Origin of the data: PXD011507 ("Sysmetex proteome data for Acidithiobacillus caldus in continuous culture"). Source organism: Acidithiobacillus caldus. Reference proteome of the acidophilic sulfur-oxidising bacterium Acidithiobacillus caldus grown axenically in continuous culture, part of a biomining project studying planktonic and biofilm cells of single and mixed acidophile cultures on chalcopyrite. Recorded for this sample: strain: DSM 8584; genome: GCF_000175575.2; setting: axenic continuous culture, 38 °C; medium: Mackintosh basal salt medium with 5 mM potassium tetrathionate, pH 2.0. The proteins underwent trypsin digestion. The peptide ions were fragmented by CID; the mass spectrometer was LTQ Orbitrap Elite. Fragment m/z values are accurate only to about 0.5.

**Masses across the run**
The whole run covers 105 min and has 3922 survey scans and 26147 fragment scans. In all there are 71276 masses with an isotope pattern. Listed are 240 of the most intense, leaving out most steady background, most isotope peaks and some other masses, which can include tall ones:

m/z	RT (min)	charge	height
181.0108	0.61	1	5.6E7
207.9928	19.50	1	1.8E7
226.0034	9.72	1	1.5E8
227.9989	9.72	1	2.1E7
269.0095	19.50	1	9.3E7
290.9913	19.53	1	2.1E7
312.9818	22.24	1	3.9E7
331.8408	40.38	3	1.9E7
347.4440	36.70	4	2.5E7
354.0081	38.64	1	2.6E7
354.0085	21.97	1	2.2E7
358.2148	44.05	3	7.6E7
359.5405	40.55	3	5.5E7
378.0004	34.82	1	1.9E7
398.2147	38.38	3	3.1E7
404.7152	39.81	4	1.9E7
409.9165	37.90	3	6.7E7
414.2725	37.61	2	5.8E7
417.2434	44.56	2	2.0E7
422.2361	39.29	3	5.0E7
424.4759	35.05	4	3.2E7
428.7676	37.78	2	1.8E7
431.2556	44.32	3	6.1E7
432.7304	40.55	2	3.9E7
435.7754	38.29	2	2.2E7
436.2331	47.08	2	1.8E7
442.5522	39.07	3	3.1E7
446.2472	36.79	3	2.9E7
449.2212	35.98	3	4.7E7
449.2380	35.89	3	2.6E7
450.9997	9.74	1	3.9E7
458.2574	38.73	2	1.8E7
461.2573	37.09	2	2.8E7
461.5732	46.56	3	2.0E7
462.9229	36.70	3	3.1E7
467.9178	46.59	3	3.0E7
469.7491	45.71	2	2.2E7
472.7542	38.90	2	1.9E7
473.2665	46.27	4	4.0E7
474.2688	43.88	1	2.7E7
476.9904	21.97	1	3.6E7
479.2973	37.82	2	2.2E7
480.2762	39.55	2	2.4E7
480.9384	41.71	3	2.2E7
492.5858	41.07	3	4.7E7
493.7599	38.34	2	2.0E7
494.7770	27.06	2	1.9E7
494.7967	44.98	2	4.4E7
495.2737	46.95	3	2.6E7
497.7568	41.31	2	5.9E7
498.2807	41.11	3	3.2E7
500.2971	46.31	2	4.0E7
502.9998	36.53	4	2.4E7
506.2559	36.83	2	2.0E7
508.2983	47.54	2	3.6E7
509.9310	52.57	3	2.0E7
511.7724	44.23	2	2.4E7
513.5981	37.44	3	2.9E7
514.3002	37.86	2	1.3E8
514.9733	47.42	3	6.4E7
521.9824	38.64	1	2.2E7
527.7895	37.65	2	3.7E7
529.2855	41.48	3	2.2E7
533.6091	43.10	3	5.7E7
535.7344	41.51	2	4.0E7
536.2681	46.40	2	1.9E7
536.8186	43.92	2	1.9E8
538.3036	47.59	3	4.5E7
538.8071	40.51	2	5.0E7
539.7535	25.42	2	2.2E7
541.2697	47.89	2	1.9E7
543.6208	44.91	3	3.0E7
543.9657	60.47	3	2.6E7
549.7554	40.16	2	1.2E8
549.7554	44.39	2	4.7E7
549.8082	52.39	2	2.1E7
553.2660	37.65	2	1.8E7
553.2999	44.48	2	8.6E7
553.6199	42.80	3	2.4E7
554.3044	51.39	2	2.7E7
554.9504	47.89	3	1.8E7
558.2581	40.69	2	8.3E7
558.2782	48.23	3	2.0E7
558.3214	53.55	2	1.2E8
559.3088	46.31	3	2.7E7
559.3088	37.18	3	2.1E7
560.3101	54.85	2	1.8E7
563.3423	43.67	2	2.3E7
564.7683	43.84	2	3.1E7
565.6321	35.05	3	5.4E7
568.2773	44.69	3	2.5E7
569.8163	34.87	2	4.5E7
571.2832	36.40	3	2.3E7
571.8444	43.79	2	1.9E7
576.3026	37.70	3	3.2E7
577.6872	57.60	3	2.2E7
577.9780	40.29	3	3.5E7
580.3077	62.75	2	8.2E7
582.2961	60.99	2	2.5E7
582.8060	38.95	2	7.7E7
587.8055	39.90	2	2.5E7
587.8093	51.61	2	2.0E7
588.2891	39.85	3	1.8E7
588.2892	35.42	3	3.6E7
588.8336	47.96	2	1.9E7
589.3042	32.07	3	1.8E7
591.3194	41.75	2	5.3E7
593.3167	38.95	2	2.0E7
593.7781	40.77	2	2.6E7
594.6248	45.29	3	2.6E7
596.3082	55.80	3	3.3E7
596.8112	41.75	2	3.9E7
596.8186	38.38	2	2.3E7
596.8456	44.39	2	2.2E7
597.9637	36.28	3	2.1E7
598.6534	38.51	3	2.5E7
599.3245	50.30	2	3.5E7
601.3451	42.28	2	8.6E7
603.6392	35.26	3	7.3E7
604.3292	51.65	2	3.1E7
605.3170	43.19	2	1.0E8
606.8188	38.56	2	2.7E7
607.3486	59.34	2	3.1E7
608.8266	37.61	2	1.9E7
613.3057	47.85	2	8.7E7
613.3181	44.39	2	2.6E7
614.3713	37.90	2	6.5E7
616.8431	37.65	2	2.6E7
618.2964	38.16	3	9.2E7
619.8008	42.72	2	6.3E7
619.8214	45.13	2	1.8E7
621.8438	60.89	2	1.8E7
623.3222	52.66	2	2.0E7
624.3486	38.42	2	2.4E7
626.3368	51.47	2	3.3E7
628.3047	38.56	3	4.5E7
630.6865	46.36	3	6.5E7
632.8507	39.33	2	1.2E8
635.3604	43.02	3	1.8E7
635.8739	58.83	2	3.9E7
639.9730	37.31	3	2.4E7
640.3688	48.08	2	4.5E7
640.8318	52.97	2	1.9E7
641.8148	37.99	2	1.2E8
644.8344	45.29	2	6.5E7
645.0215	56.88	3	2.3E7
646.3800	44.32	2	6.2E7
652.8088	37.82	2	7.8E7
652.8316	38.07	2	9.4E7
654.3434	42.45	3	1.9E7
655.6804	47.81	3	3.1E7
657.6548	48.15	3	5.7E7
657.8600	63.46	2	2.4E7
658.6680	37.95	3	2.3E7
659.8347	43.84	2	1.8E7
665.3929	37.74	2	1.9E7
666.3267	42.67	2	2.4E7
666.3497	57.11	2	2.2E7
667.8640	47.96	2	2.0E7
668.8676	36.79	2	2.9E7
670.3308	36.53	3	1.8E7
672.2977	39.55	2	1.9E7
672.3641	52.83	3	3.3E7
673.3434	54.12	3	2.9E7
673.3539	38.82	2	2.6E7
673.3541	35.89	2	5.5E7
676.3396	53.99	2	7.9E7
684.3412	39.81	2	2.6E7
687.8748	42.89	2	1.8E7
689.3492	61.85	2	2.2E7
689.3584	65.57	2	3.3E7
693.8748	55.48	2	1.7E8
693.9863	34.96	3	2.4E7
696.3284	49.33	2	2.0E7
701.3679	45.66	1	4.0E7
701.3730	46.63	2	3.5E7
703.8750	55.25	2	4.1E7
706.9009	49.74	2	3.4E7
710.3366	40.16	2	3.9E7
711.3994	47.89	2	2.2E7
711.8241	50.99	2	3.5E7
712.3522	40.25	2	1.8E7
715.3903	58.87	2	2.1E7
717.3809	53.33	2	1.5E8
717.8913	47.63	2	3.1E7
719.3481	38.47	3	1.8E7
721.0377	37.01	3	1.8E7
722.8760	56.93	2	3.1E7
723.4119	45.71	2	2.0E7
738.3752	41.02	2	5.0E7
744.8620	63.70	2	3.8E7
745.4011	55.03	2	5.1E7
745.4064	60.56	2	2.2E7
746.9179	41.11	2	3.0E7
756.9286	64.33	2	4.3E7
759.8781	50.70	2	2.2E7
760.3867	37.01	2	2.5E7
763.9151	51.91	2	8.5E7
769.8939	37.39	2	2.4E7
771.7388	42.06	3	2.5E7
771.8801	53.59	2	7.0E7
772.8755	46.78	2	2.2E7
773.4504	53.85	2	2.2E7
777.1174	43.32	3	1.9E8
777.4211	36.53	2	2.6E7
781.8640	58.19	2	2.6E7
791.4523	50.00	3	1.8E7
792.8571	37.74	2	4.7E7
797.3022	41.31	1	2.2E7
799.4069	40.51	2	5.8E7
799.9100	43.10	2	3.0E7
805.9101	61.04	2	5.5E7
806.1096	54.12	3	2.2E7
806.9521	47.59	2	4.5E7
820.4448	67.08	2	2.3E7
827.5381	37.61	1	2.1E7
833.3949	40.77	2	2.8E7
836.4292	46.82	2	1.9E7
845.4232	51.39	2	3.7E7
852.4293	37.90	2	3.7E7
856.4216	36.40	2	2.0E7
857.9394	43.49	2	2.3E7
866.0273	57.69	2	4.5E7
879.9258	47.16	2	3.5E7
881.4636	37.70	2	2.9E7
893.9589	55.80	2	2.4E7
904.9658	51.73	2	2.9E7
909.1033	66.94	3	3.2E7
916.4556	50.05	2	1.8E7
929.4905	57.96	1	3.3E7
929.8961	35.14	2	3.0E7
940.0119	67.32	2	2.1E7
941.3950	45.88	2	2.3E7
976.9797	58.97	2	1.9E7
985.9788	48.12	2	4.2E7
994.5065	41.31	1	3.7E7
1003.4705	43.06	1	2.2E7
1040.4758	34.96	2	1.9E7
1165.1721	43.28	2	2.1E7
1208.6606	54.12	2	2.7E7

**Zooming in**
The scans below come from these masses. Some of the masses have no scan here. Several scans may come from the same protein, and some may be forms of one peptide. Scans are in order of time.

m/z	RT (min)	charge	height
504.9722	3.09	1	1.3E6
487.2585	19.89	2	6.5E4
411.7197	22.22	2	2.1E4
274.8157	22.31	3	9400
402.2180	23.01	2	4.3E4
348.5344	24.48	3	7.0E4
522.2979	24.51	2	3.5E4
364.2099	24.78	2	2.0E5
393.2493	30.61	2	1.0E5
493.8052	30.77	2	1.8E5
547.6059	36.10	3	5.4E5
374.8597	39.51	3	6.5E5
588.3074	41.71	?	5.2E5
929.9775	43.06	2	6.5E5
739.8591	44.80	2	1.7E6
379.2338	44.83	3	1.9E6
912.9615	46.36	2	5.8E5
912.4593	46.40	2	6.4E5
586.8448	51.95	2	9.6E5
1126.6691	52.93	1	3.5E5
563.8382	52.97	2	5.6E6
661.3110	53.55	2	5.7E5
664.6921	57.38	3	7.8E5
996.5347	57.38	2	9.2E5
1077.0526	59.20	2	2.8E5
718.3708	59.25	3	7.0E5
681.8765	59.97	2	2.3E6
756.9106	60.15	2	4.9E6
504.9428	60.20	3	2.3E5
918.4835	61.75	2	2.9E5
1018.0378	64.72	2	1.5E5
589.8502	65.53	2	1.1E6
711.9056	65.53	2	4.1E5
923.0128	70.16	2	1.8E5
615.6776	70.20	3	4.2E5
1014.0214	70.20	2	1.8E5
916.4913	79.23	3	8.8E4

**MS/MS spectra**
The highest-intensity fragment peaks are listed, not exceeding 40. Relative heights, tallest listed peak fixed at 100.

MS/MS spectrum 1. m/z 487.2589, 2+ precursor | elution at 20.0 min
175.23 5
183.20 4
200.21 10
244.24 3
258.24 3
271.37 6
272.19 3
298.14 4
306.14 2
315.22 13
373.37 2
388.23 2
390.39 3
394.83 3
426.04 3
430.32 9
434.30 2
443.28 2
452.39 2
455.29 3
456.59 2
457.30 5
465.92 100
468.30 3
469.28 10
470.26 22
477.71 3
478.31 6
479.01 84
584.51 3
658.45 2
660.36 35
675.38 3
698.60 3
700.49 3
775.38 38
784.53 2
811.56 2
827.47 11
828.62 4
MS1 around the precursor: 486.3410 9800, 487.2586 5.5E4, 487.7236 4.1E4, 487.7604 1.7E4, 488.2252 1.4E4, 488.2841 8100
Best match: (carb)-AAIRENEK [leaning]
What each peak is: 258.24 [y2-H2O], 390.39 [y3], 394.83 [y6 2+], 430.32 [y7 2+], 455.29 [b4], 478.31 [parent-H2O 2+], 584.51 [b5], 658.45 [y5-NH3], 675.38 [y5], 827.47 [b7], 828.62 [b7 13C]

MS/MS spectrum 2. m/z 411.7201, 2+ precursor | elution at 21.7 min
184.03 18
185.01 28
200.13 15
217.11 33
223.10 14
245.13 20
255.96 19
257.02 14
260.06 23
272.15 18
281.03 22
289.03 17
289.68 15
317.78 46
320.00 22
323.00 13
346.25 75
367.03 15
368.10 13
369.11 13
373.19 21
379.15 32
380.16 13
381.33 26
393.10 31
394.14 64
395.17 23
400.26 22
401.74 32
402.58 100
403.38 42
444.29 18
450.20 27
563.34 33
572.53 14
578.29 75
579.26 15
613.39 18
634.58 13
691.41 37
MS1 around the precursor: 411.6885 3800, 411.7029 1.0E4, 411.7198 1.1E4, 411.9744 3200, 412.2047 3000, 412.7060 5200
Best match: MGAYKPR [confident]
What each peak is: 260.06 [b3], 272.15 [y2], 317.78 [y5 2+], 346.25 [y6 2+], 400.26 [y3], 402.58 [parent-H2O 2+], 563.34 [y4], 691.41 [y6]

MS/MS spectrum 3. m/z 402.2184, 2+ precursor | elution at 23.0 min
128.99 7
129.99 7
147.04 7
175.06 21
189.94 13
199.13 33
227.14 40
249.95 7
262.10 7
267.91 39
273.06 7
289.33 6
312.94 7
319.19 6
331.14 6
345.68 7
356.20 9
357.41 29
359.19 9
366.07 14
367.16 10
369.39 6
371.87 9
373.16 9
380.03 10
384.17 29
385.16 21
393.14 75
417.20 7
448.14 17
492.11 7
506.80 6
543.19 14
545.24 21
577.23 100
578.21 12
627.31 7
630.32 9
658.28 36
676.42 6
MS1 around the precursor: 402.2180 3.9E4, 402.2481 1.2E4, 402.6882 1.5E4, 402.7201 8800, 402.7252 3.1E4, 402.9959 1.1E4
Best match: LLEESGR [leaning]
What each peak is: 175.06 [y1], 199.13 [a2], 227.14 [b2], 289.33 [y5 2+], 319.19 [y3], 345.68 [y6 2+], 356.20 [b3], 393.14 [parent-H2O 2+], 448.14 [y4], 577.23 [y5], 578.21 [y5 13C]

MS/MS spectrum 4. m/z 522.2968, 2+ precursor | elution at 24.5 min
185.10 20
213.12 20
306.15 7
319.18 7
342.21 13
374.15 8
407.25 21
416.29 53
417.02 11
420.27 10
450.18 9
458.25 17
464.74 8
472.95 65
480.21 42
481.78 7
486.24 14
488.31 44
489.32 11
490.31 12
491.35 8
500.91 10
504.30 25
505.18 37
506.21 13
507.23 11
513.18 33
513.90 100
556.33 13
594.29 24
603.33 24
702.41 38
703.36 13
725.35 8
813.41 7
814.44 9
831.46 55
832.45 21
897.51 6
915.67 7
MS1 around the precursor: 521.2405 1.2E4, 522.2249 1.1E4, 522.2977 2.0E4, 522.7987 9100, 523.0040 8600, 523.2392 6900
Best match: VLEVDRQGK [confident]
What each peak is: 185.10 [a2], 213.12 [b2], 342.21 [b3], 407.25 [y7-H2O 2+], 416.29 [y7 2+], 472.95 [y8 2+], 488.31 [y4], 489.32 [y4 13C], 513.18 [parent-H2O 2+], 556.33 [b5], 603.33 [y5], 702.41 [y6], 703.36 [y6 13C], 813.41 [y7-H2O], 814.44 [y7-NH3], 831.46 [y7], 832.45 [y7 13C], 897.51 [b8]

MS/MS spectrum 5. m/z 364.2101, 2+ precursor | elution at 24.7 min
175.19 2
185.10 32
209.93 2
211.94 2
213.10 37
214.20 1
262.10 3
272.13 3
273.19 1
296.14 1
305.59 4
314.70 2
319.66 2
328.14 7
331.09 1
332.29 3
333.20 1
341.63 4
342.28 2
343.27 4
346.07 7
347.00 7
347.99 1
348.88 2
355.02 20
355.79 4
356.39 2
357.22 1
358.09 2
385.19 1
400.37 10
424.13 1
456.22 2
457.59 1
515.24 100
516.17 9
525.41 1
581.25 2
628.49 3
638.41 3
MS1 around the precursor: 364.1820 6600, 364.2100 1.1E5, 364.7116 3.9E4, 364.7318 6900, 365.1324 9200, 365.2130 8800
Best match: VLDGAPR [confident]
What each peak is: 185.10 [a2], 213.10 [b2], 272.13 [y2], 328.14 [b3], 343.27 [y3], 355.02 [parent-H2O 2+], 400.37 [y4], 456.22 [b5], 515.24 [y5], 516.17 [y5 13C]

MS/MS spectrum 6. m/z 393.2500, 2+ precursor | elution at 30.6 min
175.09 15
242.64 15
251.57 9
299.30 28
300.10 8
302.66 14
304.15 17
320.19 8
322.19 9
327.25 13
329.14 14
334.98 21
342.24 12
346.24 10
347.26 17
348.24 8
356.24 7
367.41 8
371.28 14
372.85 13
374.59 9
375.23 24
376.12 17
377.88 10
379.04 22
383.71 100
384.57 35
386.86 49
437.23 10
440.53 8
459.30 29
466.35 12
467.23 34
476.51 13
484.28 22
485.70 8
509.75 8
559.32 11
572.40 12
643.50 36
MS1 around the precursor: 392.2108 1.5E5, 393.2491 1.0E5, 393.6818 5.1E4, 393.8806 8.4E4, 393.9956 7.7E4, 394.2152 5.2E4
Best match: AAAILQAK [leaning]
What each peak is: 327.25 [b4], 346.24 [y3], 459.30 [y4], 572.40 [y5], 643.50 [y6]

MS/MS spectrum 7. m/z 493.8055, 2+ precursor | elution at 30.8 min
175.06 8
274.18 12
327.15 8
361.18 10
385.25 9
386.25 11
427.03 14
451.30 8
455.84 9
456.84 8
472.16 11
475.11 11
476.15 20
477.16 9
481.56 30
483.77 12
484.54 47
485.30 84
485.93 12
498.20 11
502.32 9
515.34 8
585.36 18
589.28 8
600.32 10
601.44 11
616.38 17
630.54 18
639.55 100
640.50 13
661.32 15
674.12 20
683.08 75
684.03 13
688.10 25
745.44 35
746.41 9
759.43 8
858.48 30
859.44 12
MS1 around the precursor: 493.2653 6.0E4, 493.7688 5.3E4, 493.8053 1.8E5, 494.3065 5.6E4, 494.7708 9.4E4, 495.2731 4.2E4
Best match: KLETQIVR [confident]
What each peak is: 175.06 [y1], 274.18 [y2], 472.16 [b4], 484.54 [parent-H2O 2+], 515.34 [y4], 600.32 [b5], 616.38 [y5], 745.44 [y6], 746.41 [y6 13C], 858.48 [y7], 859.44 [y7 13C]

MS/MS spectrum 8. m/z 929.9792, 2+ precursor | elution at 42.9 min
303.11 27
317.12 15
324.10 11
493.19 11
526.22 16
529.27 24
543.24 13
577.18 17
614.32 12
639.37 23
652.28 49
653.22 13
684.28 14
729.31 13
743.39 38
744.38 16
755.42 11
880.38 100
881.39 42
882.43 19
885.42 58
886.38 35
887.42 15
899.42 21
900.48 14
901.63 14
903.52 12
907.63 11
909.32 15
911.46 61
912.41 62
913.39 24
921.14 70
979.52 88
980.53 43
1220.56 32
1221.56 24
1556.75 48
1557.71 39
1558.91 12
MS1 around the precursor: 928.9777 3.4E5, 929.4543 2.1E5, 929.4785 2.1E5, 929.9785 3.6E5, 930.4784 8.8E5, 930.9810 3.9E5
Best match: LGAAIGRPGADYLGEDAGR [tentative]
What each peak is: 303.11 [y3], 529.27 [y5-H2O], 639.37 [b7], 880.38 [y8], 881.39 [y8 13C], 921.14 [parent-H2O 2+], 979.52 [b11], 980.53 [b11 13C], 1220.56 [y12], 1221.56 [y12 13C], 1556.75 [b16], 1557.71 [b16 13C]

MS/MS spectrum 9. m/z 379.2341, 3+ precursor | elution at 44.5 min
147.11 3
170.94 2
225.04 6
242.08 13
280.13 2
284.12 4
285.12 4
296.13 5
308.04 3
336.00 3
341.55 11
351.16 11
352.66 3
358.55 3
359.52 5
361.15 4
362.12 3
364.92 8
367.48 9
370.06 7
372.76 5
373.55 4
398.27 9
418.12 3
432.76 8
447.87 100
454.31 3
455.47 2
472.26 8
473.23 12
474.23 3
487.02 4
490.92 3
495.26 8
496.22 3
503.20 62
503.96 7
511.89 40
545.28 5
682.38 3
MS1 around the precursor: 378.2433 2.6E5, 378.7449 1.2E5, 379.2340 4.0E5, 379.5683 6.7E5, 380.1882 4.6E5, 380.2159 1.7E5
Best match: IQVIHGLLDK [confident]
What each peak is: 147.11 [y1], 225.04 [b2-NH3], 242.08 [b2], 296.13 [b5 2+], 341.55 [y6 2+ or y9 3+], 398.27 [y7 2+], 447.87 [y8 2+], 454.31 [b4], 495.26 [b9 2+], 503.20 [y9-H2O 2+ or y9-NH3 2+], 511.89 [y9 2+], 545.28 [y5], 682.38 [y6]

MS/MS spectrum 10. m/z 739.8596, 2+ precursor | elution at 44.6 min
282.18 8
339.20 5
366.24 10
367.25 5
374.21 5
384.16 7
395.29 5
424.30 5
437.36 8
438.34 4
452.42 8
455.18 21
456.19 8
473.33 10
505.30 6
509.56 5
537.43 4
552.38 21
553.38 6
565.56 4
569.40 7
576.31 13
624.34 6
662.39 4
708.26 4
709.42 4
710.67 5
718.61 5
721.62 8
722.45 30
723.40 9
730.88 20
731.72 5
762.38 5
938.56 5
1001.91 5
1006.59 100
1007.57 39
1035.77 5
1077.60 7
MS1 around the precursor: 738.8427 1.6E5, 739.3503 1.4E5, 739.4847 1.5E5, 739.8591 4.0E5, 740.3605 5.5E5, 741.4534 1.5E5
Best match: EGNTAPFSVAMAQR [confident]
What each peak is: 384.16 [b4-H2O], 455.18 [b5-H2O], 473.33 [b5], 505.30 [y4], 552.38 [b6-H2O], 576.31 [y5], 730.88 [parent-H2O 2+], 762.38 [y7], 1006.59 [y9], 1007.57 [y9 13C], 1077.60 [y10]

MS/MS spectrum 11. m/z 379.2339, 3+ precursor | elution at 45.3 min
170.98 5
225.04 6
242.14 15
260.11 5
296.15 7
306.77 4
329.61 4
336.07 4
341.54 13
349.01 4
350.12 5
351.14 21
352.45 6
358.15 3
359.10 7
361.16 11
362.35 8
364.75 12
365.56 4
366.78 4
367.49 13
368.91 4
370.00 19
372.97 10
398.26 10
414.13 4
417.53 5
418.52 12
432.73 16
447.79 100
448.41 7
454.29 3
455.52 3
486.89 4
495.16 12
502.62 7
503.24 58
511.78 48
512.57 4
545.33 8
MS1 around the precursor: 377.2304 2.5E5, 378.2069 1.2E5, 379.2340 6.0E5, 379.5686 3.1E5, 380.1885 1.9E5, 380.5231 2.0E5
Same precursor as scan 9. Shared peaks include scan 9's b2, b4, b9 2+, y5, y7 2+, y8 2+ and y9 2+.
Best match: IQVIHGLLDK [confident]
What each peak is: 242.14 [b2], 398.26 [y7 2+], 447.79 [y8 2+], 454.29 [b4], 495.16 [b9 2+], 511.78 [y9 2+], 545.33 [y5]

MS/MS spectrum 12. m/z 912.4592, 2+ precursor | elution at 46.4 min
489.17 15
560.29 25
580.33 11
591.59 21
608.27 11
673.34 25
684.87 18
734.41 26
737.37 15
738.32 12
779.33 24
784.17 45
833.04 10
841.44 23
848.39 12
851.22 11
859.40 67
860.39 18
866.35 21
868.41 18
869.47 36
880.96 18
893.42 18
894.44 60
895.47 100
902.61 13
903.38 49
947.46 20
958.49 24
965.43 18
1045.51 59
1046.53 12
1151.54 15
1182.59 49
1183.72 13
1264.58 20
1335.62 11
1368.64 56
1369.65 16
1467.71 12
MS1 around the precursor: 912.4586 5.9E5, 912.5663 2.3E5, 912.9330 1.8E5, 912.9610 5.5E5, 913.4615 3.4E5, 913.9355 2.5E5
Best match: AADVVGEHSVWLAGAGER [confident]
What each peak is: 489.17 [y5], 560.29 [y6], 673.34 [y7], 684.87 [y13 2+], 734.41 [y14 2+], 779.33 [b8], 784.17 [y15 2+], 841.44 [y8-H2O or y16 2+], 848.39 [b9-H2O], 859.40 [y8], 860.39 [y8 13C], 866.35 [b9], 903.38 [parent-H2O 2+], 947.46 [b10-H2O], 958.49 [y9], 965.43 [b10], 1045.51 [y10], 1046.53 [y10 13C], 1151.54 [b11], 1182.59 [y11], 1183.72 [y11 13C], 1264.58 [b12], 1335.62 [b13], 1368.64 [y13], 1369.65 [y13 13C], 1467.71 [y14]

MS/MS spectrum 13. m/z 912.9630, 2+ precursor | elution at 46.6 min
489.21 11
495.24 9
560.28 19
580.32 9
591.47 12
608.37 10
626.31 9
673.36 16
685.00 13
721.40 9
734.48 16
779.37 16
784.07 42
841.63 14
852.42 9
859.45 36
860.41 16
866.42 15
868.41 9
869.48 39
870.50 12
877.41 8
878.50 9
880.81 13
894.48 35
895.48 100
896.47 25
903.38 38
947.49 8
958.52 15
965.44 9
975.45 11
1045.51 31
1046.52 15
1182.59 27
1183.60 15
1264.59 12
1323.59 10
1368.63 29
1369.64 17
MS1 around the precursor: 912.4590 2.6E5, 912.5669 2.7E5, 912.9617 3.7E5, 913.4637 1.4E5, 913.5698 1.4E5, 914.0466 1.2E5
Best match: AADVVGEHSVWLAGAGER via the M+1 peak [confident]
What each peak is: 489.21 [y5], 495.24 [b6-H2O], 560.28 [y6], 673.36 [y7], 685.00 [y13 2+], 734.48 [y14 2+], 779.37 [b8], 784.07 [y15 2+], 841.63 [y16 2+], 859.45 [y8], 860.41 [y8 13C], 866.42 [b9], 877.41 [y17 2+], 903.38 [parent-H2O 2+], 947.49 [b10-H2O], 958.52 [y9], 965.44 [b10], 1045.51 [y10], 1046.52 [y10 13C], 1182.59 [y11], 1183.60 [y11 13C], 1264.59 [b12], 1368.63 [y13], 1369.64 [y13 13C]

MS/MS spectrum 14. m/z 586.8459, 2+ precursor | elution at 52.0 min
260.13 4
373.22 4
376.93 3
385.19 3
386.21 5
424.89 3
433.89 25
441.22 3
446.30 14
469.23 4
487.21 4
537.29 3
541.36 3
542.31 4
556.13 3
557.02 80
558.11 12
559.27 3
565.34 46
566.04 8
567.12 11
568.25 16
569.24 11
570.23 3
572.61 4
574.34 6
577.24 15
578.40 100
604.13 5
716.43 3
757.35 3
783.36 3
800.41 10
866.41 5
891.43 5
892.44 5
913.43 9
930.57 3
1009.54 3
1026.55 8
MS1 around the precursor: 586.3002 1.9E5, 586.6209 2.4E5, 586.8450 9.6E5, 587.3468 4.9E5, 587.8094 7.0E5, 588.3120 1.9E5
Best match: (carb)-QREFPVLLK [leaning]
What each peak is: 260.13 [y2], 373.22 [y3], 604.13 [b4], 716.43 [y6], 783.36 [b6-NH3], 800.41 [b6], 913.43 [b7], 1009.54 [b8-NH3], 1026.55 [b8]

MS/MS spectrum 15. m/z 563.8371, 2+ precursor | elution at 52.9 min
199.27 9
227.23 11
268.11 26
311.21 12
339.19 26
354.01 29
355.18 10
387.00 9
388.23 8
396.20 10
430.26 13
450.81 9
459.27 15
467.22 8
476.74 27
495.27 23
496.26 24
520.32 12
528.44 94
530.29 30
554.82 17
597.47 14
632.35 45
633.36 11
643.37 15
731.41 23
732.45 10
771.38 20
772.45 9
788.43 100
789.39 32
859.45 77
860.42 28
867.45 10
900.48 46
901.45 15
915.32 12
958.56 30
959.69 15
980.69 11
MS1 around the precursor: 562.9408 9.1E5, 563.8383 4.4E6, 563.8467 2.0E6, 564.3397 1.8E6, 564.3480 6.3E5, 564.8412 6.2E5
Best match: APVAGVAMGLIK [confident]
What each peak is: 268.11 [b3], 311.21 [a4], 339.19 [b4], 396.20 [b5], 430.26 [y4], 467.22 [a6], 495.27 [b6], 528.44 [y11 2+], 554.82 [parent-H2O 2+], 632.35 [y6], 633.36 [y6 13C], 731.41 [y7], 732.45 [y7 13C], 771.38 [y8-NH3], 772.45 [y8-NH3 13C], 788.43 [y8], 789.39 [y8 13C], 859.45 [y9], 860.42 [y9 13C], 867.45 [b10], 958.56 [y10], 959.69 [y10 13C]

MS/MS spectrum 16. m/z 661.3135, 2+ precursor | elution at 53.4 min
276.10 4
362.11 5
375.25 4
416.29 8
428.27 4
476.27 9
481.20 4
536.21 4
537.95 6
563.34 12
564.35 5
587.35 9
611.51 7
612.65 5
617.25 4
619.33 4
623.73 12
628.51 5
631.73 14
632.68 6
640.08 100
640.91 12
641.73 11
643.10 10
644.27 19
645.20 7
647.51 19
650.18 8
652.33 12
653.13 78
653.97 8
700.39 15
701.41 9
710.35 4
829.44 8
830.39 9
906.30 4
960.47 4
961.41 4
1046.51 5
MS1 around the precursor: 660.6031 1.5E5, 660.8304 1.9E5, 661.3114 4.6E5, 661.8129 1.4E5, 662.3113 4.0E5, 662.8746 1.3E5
Best match: (carb)-GFNMEHFGAIR [leaning]
What each peak is: 362.11 [b3], 416.29 [y4], 476.27 [b4-NH3], 537.95 [y9 2+], 563.34 [y5], 564.35 [y5 13C], 611.51 [y10 2+], 652.33 [parent-H2O 2+], 653.13 [parent-NH3 2+], 700.39 [y6], 701.41 [y6 13C], 829.44 [y7], 906.30 [b7], 960.47 [y8]

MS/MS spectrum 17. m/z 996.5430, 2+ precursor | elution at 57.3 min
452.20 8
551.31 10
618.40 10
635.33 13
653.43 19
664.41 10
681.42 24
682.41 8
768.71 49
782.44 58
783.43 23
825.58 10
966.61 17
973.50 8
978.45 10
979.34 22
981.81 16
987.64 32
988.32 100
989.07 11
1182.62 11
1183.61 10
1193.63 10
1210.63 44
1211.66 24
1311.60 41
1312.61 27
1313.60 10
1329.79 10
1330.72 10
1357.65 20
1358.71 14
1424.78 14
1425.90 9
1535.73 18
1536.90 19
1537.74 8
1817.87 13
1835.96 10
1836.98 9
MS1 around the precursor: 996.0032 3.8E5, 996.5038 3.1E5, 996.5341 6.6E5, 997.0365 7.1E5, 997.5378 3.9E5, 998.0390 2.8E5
Best match: RAVAAVLPSESEFPYSLR [fairly confident]
What each peak is: 452.20 [b5-NH3], 551.31 [b6-NH3], 618.40 [y5-NH3], 635.33 [y5], 653.43 [a7], 664.41 [b7-NH3], 681.42 [b7], 682.41 [b7 13C], 782.44 [y6], 783.43 [y6 13C], 987.64 [parent-H2O 2+], 988.32 [parent-NH3 2+], 1182.62 [a12], 1193.63 [b12-NH3], 1210.63 [b12], 1211.66 [b12 13C], 1311.60 [y11], 1312.61 [y11 13C], 1357.65 [b13], 1358.71 [b13 13C], 1424.78 [y12], 1425.90 [y12 13C], 1817.87 [b17], 1835.96 [y17], 1836.98 [y17 13C]

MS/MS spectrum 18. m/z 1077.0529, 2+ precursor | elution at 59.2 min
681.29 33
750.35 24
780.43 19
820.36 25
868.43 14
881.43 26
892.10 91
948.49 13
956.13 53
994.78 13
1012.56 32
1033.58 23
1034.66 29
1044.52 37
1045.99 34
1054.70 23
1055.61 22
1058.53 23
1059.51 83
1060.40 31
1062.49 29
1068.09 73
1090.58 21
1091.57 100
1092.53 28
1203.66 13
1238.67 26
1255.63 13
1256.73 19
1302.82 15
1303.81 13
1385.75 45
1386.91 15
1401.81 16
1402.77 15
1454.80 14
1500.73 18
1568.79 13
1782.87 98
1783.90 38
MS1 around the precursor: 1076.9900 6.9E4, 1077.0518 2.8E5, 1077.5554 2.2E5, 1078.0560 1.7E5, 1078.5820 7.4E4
Best match: ELKPGQDFFPLTVNYQEK [confident]
What each peak is: 681.29 [y5], 750.35 [b7-H2O], 780.43 [y6], 881.43 [y7], 892.10 [y15 2+], 956.13 [y16 2+], 1012.56 [y17 2+], 1044.52 [b9-H2O], 1062.49 [b9], 1068.09 [parent-H2O 2+], 1091.57 [y9], 1092.53 [y9 13C], 1238.67 [y10], 1255.63 [b11-NH3], 1385.75 [y11], 1386.91 [y11 13C], 1454.80 [b13-H2O], 1500.73 [y12], 1568.79 [b14-H2O], 1782.87 [y15], 1783.90 [y15 13C]

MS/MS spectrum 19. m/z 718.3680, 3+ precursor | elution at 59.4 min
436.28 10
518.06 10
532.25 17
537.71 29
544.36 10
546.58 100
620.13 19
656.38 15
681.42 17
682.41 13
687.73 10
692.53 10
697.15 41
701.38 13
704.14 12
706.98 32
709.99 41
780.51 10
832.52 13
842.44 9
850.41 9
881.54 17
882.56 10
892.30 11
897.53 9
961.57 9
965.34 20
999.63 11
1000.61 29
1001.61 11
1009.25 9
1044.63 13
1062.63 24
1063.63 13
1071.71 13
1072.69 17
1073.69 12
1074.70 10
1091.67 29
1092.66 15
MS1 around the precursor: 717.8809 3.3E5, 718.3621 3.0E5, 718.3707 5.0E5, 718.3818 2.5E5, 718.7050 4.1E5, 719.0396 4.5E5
Same neutral mass as scan 18, at another charge and at about the same time. The peaks in common include that scan's b9, y5, y6, y7, y9 and y15 2+.
Best match: ELKPGQDFFPLTVNYQEK [fairly confident]
What each peak is: 532.25 [b9 2+], 546.58 [y9 2+], 620.13 [y10 2+], 681.42 [y5], 687.73 [b12 2+], 780.51 [y6], 881.54 [y7], 882.56 [y7 13C], 892.30 [y15 2+], 897.53 [b8-H2O], 1044.63 [b9-H2O], 1062.63 [b9], 1063.63 [b9 13C], 1091.67 [y9], 1092.66 [y9 13C]

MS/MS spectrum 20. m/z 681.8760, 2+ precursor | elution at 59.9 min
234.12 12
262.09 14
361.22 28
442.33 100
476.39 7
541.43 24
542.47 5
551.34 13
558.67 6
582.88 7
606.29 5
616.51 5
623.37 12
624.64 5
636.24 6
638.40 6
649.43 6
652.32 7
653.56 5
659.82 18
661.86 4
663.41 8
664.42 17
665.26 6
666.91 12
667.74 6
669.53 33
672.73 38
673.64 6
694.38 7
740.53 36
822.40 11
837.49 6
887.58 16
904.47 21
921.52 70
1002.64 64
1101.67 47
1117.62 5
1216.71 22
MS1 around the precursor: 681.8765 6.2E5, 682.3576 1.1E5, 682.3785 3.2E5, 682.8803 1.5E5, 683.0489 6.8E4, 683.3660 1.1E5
Best match: NFVDFAQVPVVK [confident]
What each peak is: 234.12 [a2], 262.09 [b2], 361.22 [b3], 442.33 [y4], 476.39 [b4], 541.43 [y5], 542.47 [y5 13C], 551.34 [y10 2+], 606.29 [b5-NH3], 623.37 [b5], 669.53 [y6], 672.73 [parent-H2O 2+], 694.38 [b6], 740.53 [y7], 822.40 [b7], 887.58 [y8], 904.47 [b8-NH3], 921.52 [b8], 1002.64 [y9], 1101.67 [y10], 1117.62 [b10], 1216.71 [b11]

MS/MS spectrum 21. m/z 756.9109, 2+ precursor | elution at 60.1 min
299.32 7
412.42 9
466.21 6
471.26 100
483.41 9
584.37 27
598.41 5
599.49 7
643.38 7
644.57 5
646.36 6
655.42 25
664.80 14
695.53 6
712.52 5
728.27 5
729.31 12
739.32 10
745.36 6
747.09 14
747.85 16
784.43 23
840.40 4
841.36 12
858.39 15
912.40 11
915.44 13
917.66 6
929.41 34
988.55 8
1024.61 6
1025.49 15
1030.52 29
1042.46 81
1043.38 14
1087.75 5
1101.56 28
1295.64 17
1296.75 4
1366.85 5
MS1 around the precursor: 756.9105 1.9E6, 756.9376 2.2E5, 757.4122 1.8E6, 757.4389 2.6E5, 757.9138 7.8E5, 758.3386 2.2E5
Best match: ALNIADMEALPGVAK [confident]
What each peak is: 412.42 [b4], 466.21 [b5-NH3], 471.26 [y5], 483.41 [b5], 584.37 [y6], 598.41 [b6], 655.42 [y7], 664.80 [y13 2+], 729.31 [b7], 747.85 [parent-H2O 2+], 784.43 [y8], 840.40 [b8-H2O], 841.36 [b8-NH3], 858.39 [b8], 912.40 [b9-NH3], 915.44 [y9], 929.41 [b9], 1024.61 [b10-H2O], 1025.49 [b10-NH3], 1030.52 [y10], 1042.46 [b10], 1043.38 [b10 13C], 1101.56 [y11], 1295.64 [b13], 1296.75 [b13 13C], 1366.85 [b14]

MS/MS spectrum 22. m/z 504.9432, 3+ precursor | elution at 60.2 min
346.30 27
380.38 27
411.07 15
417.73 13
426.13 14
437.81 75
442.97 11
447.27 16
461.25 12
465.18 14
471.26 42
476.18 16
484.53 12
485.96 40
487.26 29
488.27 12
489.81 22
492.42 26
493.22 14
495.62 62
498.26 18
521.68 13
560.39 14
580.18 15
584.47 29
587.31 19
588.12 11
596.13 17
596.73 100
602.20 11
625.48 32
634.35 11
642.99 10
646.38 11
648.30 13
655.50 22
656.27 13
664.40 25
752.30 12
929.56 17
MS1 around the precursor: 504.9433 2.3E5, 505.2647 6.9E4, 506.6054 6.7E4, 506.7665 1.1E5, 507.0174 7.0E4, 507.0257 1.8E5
The same neutral mass as scan 21, in a different charge state and at about the same time. The peaks in common include scan 21's b9, y5, y6 and y7.
Best match: ALNIADMEALPGVAK [fairly confident]
What each peak is: 471.26 [y5], 584.47 [y6], 655.50 [y7], 929.56 [b9]

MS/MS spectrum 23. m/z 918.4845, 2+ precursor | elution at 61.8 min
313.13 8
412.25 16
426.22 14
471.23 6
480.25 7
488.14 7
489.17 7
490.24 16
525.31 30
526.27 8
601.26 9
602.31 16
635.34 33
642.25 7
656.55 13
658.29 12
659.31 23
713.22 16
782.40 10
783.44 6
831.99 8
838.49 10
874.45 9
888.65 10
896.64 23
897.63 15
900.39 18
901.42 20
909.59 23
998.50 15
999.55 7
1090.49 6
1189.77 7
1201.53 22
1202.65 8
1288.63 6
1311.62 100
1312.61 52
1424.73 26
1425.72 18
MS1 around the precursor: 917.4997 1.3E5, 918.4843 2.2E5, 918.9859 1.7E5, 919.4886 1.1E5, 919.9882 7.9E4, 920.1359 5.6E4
Relative to scan 17, the neutral mass is about 156.12 Da lighter. The peaks in common include scan 17's y5, y6, y11 and y12. Moved by the same mass: scan 17's b7 to 525.31 (b6 here), b13 to 1201.53 (b12 here).
Best match: AVAAVLPSESEFPYSLR [fairly confident]
What each peak is: 313.13 [b4], 412.25 [b5], 525.31 [b6], 526.27 [b6 13C], 635.34 [y5], 656.55 [y11 2+], 782.40 [y6], 783.44 [y6 13C], 838.49 [b9], 909.59 [parent-H2O 2+], 998.50 [y8], 999.55 [y8 13C], 1201.53 [b12], 1202.65 [b12 13C], 1311.62 [y11], 1312.61 [y11 13C], 1424.73 [y12], 1425.72 [y12 13C]

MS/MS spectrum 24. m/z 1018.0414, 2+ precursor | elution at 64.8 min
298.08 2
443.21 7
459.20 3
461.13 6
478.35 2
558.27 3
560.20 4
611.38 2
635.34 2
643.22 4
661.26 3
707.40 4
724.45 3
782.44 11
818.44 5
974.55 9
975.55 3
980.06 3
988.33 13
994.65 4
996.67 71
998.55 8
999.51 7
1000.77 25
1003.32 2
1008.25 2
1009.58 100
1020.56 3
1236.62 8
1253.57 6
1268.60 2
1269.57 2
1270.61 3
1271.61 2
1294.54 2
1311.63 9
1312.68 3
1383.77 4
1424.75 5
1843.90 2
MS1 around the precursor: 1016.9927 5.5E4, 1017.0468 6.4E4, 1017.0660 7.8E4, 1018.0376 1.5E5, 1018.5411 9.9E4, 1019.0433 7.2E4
Best match: (carb)-RAVAAVLPSESEFPYSLR [doubtful]
What each peak is: 611.38 [b6], 635.34 [y5], 707.40 [b7-NH3], 724.45 [b7], 782.44 [y6], 998.55 [y8], 1020.56 [b10-NH3], 1236.62 [b12-NH3], 1253.57 [b12], 1294.54 [y11-NH3], 1311.63 [y11], 1312.68 [y11 13C], 1383.77 [b13-NH3], 1424.75 [y12], 1843.90 [b17-NH3]

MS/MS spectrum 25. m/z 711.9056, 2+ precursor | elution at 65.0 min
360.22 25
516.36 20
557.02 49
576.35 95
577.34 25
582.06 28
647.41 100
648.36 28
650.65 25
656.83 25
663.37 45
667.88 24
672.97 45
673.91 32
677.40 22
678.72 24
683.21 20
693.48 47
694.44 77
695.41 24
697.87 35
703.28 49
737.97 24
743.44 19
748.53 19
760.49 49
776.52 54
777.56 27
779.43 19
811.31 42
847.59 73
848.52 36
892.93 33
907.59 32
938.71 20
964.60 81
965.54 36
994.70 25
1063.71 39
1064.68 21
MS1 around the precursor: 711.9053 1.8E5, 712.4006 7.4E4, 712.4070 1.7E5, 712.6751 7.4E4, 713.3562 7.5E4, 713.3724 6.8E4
Best match: FIVVGFLAPSSTGK [confident]
What each peak is: 360.22 [b3], 516.36 [b5], 576.35 [y6], 577.34 [y6 13C], 582.06 [y12 2+], 647.41 [y7], 648.36 [y7 13C], 663.37 [b6], 703.28 [parent-H2O 2+], 743.44 [y8-NH3], 748.53 [a7], 760.49 [y8], 776.52 [b7], 777.56 [b7 13C], 847.59 [b8], 848.52 [b8 13C], 907.59 [y9], 964.60 [y10], 965.54 [y10 13C], 1063.71 [y11], 1064.68 [y11 13C]

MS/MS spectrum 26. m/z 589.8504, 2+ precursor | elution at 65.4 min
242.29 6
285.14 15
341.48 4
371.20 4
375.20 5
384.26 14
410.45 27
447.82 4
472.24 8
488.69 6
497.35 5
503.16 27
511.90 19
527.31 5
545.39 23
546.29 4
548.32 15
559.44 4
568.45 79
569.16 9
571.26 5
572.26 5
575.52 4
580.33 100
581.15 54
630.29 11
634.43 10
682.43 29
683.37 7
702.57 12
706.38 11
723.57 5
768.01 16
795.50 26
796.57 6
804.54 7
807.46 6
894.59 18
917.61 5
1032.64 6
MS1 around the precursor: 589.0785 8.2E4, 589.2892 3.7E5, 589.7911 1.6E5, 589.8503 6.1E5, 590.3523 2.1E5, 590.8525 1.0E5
Relative to scan 9, this peptide measures about 43.01 Da heavier. Recurring here: scan 9's y5, y6, y8 2+ and y9 2+. Shifted by that mass: that scan's b2 to 285.14, b4 to 497.35.
Best match: (carb)-IQVIHGLLDK [fairly confident]
What each peak is: 285.14 [b2], 375.20 [y3], 384.26 [b3], 447.82 [y8 2+], 497.35 [b4], 511.90 [y9 2+], 527.31 [y5-H2O], 545.39 [y5], 546.29 [y5 13C], 634.43 [b5], 682.43 [y6], 683.37 [y6 13C], 795.50 [y7], 796.57 [y7 13C], 804.54 [b7], 894.59 [y8], 917.61 [b8], 1032.64 [b9]

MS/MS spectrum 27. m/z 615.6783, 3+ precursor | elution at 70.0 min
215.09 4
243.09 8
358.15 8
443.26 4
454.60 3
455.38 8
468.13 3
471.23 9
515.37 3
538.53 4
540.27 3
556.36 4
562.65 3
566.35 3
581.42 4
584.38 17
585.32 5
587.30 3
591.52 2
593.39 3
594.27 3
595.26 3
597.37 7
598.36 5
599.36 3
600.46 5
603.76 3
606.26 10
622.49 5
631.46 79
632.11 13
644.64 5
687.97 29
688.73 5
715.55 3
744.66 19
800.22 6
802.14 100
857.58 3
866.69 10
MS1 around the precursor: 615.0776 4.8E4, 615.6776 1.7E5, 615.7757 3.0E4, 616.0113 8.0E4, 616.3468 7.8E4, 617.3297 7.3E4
Best match: LEDLLPPLLGQLSDHGK [fairly confident]
What each peak is: 215.09 [a2], 243.09 [b2], 358.15 [b3], 471.23 [b4], 566.35 [b5-H2O], 584.38 [b5], 585.32 [b5 13C], 631.46 [y12 2+], 687.97 [y13 2+], 744.66 [y14 2+], 802.14 [y15 2+], 866.69 [y16 2+]

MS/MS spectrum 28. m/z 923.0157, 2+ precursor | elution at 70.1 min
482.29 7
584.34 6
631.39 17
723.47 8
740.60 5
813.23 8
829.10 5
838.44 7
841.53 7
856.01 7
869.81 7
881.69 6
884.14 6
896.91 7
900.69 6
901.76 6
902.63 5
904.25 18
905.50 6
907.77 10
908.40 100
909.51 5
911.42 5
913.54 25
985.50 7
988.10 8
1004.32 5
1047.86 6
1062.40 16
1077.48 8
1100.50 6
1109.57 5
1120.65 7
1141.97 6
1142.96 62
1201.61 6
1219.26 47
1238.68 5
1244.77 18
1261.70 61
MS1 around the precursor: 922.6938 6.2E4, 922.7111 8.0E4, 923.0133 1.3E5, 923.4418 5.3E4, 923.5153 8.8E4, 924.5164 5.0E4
Best match: LEDLLPPLLGQLSDHGK [tentative]
What each peak is: 584.34 [b5], 631.39 [y12 2+], 841.53 [y8], 1244.77 [y12-NH3], 1261.70 [y12]

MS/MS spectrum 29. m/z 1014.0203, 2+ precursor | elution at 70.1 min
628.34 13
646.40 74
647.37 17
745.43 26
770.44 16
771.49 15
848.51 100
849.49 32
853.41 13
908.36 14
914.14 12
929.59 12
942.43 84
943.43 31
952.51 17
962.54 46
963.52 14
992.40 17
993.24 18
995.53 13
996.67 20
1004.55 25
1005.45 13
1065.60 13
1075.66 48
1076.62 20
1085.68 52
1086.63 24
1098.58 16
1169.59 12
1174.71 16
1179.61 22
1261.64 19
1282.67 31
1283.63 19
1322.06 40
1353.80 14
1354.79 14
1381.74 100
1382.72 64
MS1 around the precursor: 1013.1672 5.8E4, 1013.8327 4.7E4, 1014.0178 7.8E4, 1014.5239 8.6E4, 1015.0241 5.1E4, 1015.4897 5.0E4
Best match: VGYVDGDFVLNPSFSALAR [fairly confident]
What each peak is: 646.40 [y6-H2O], 848.51 [y8], 849.49 [y8 13C], 853.41 [b8], 952.51 [b9], 962.54 [y9], 963.52 [y9 13C], 1065.60 [b10], 1075.66 [y10], 1076.62 [y10 13C], 1174.71 [y11], 1179.61 [b11]

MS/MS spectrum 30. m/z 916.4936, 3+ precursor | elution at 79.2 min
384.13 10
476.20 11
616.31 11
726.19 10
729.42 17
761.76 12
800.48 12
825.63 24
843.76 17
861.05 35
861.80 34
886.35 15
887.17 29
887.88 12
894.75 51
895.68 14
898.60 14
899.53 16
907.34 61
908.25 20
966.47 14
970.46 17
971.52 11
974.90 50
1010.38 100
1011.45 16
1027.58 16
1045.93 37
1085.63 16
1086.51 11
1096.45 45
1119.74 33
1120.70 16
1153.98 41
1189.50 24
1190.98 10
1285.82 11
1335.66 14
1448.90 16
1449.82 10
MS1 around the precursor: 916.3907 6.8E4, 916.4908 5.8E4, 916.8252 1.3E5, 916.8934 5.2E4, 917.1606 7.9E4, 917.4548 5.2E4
Best match: LADAADTAAQVAQAFLAPIAAALAEHAR [fairly confident]
What each peak is: 726.19 [y14 2+], 729.42 [b8], 761.76 [y15 2+], 800.48 [b9], 825.63 [y16 2+], 861.05 [y17 2+], 974.90 [y19 2+], 1010.38 [y20 2+], 1027.58 [b11], 1045.93 [y21 2+], 1096.45 [y22 2+], 1119.74 [y11], 1120.70 [y11 13C], 1153.98 [y23 2+], 1189.50 [y24 2+], 1285.82 [y13-H2O]

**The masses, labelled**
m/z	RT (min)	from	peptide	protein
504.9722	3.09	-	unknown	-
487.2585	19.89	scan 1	(carb)-AAIRENEK (uncertain)	Thioredoxin-like fold domain-containing protein (A0A1E7YPZ8), if the peptide is right
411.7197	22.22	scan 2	MGAYKPR	3-deoxy-7-phosphoheptulonate synthase (A0A1E7YMM4)
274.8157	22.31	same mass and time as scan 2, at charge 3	MGAYKPR	3-deoxy-7-phosphoheptulonate synthase (A0A1E7YMM4)
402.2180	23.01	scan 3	LLEESGR (uncertain)	Thioredoxin-like fold domain-containing protein (A0A1E7YPZ8), if the peptide is right
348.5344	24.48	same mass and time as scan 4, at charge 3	VLEVDRQGK	pnp
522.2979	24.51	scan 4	VLEVDRQGK	pnp
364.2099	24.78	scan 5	VLDGAPR	pnp
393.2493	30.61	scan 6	AAAILQAK (uncertain)	Thioredoxin-like fold domain-containing protein (A0A1E7YPZ8), if the peptide is right
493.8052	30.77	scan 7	KLETQIVR	pnp
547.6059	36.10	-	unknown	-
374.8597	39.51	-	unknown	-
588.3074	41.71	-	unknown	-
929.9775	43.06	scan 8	LGAAIGRPGADYLGEDAGR (uncertain)	dapB, if the peptide is right
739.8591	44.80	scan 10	EGNTAPFSVAMAQR	Roadblock/LAMTOR2 domain-containing protein (A0A1E7YKG0)
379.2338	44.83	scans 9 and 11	IQVIHGLLDK	Thioredoxin-like fold domain-containing protein (A0A1E7YPZ8)
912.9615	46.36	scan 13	AADVVGEHSVWLAGAGER via the M+1 peak	dapB
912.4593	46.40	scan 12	AADVVGEHSVWLAGAGER	dapB
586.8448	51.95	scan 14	(carb)-QREFPVLLK (uncertain)	3-deoxy-7-phosphoheptulonate synthase (A0A1E7YMM4), if the peptide is right
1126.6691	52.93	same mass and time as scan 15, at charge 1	APVAGVAMGLIK	pnp
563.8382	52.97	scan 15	APVAGVAMGLIK	pnp
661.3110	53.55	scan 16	(carb)-GFNMEHFGAIR (uncertain)	Thioredoxin-like fold domain-containing protein (A0A1E7YPZ8), if the peptide is right
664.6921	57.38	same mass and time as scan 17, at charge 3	RAVAAVLPSESEFPYSLR	pnp
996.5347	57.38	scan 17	RAVAAVLPSESEFPYSLR	pnp
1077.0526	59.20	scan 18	ELKPGQDFFPLTVNYQEK	pnp
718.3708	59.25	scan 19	ELKPGQDFFPLTVNYQEK	pnp
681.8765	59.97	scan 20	NFVDFAQVPVVK	3-deoxy-7-phosphoheptulonate synthase (A0A1E7YMM4)
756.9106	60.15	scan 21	ALNIADMEALPGVAK	3-deoxy-7-phosphoheptulonate synthase (A0A1E7YMM4)
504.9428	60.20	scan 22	ALNIADMEALPGVAK	3-deoxy-7-phosphoheptulonate synthase (A0A1E7YMM4)
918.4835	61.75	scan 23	AVAAVLPSESEFPYSLR	pnp
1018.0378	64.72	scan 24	(carb)-RAVAAVLPSESEFPYSLR (only a guess)	pnp, if the peptide is right
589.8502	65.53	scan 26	(carb)-IQVIHGLLDK	Thioredoxin-like fold domain-containing protein (A0A1E7YPZ8)
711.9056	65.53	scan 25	FIVVGFLAPSSTGK	Thioredoxin-like fold domain-containing protein (A0A1E7YPZ8)
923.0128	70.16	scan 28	LEDLLPPLLGQLSDHGK (uncertain)	Roadblock/LAMTOR2 domain-containing protein (A0A1E7YKG0), if the peptide is right
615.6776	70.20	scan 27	LEDLLPPLLGQLSDHGK	Roadblock/LAMTOR2 domain-containing protein (A0A1E7YKG0)
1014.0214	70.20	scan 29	VGYVDGDFVLNPSFSALAR	pnp
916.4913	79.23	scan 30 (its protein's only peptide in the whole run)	LADAADTAAQVAQAFLAPIAAALAEHAR	trpA (rests on one peptide)

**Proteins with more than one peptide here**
- Scans 2, 20, 21 and 22: 3 peptides of 3-deoxy-7-phosphoheptulonate synthase (BAE27_08060, A0A1E7YMM4). These scans cover residues 54-68, 135-141 and 267-278 of its 375 residues. Scan 14 may belong here too.
- Scans 4, 5, 7, 15, 17, 18, 19, 23 and 29: 8 peptides of Polyribonucleotide nucleotidyltransferase (pnp, A0A1E7YJN9). These scans cover residues 48-65, 153-171, 297-304, 307-313, 407-424, 457-468 and 674-682 of its 692 residues. Scan 24 may belong here too.
- Scans 9, 11, 25 and 26: 2 peptides of Thioredoxin-like fold domain-containing protein (BAE27_02920, A0A1E7YPZ8). These scans cover residues 91-104 and 173-182 of its 193 residues. Scans 1, 3, 6 and 16 may belong here too.
- Scans 10 and 27: 2 peptides of Roadblock/LAMTOR2 domain-containing protein (BAE27_11950, A0A1E7YKG0). These scans cover residues 43-56 and 93-109 of its 212 residues. Scan 28 may belong here too.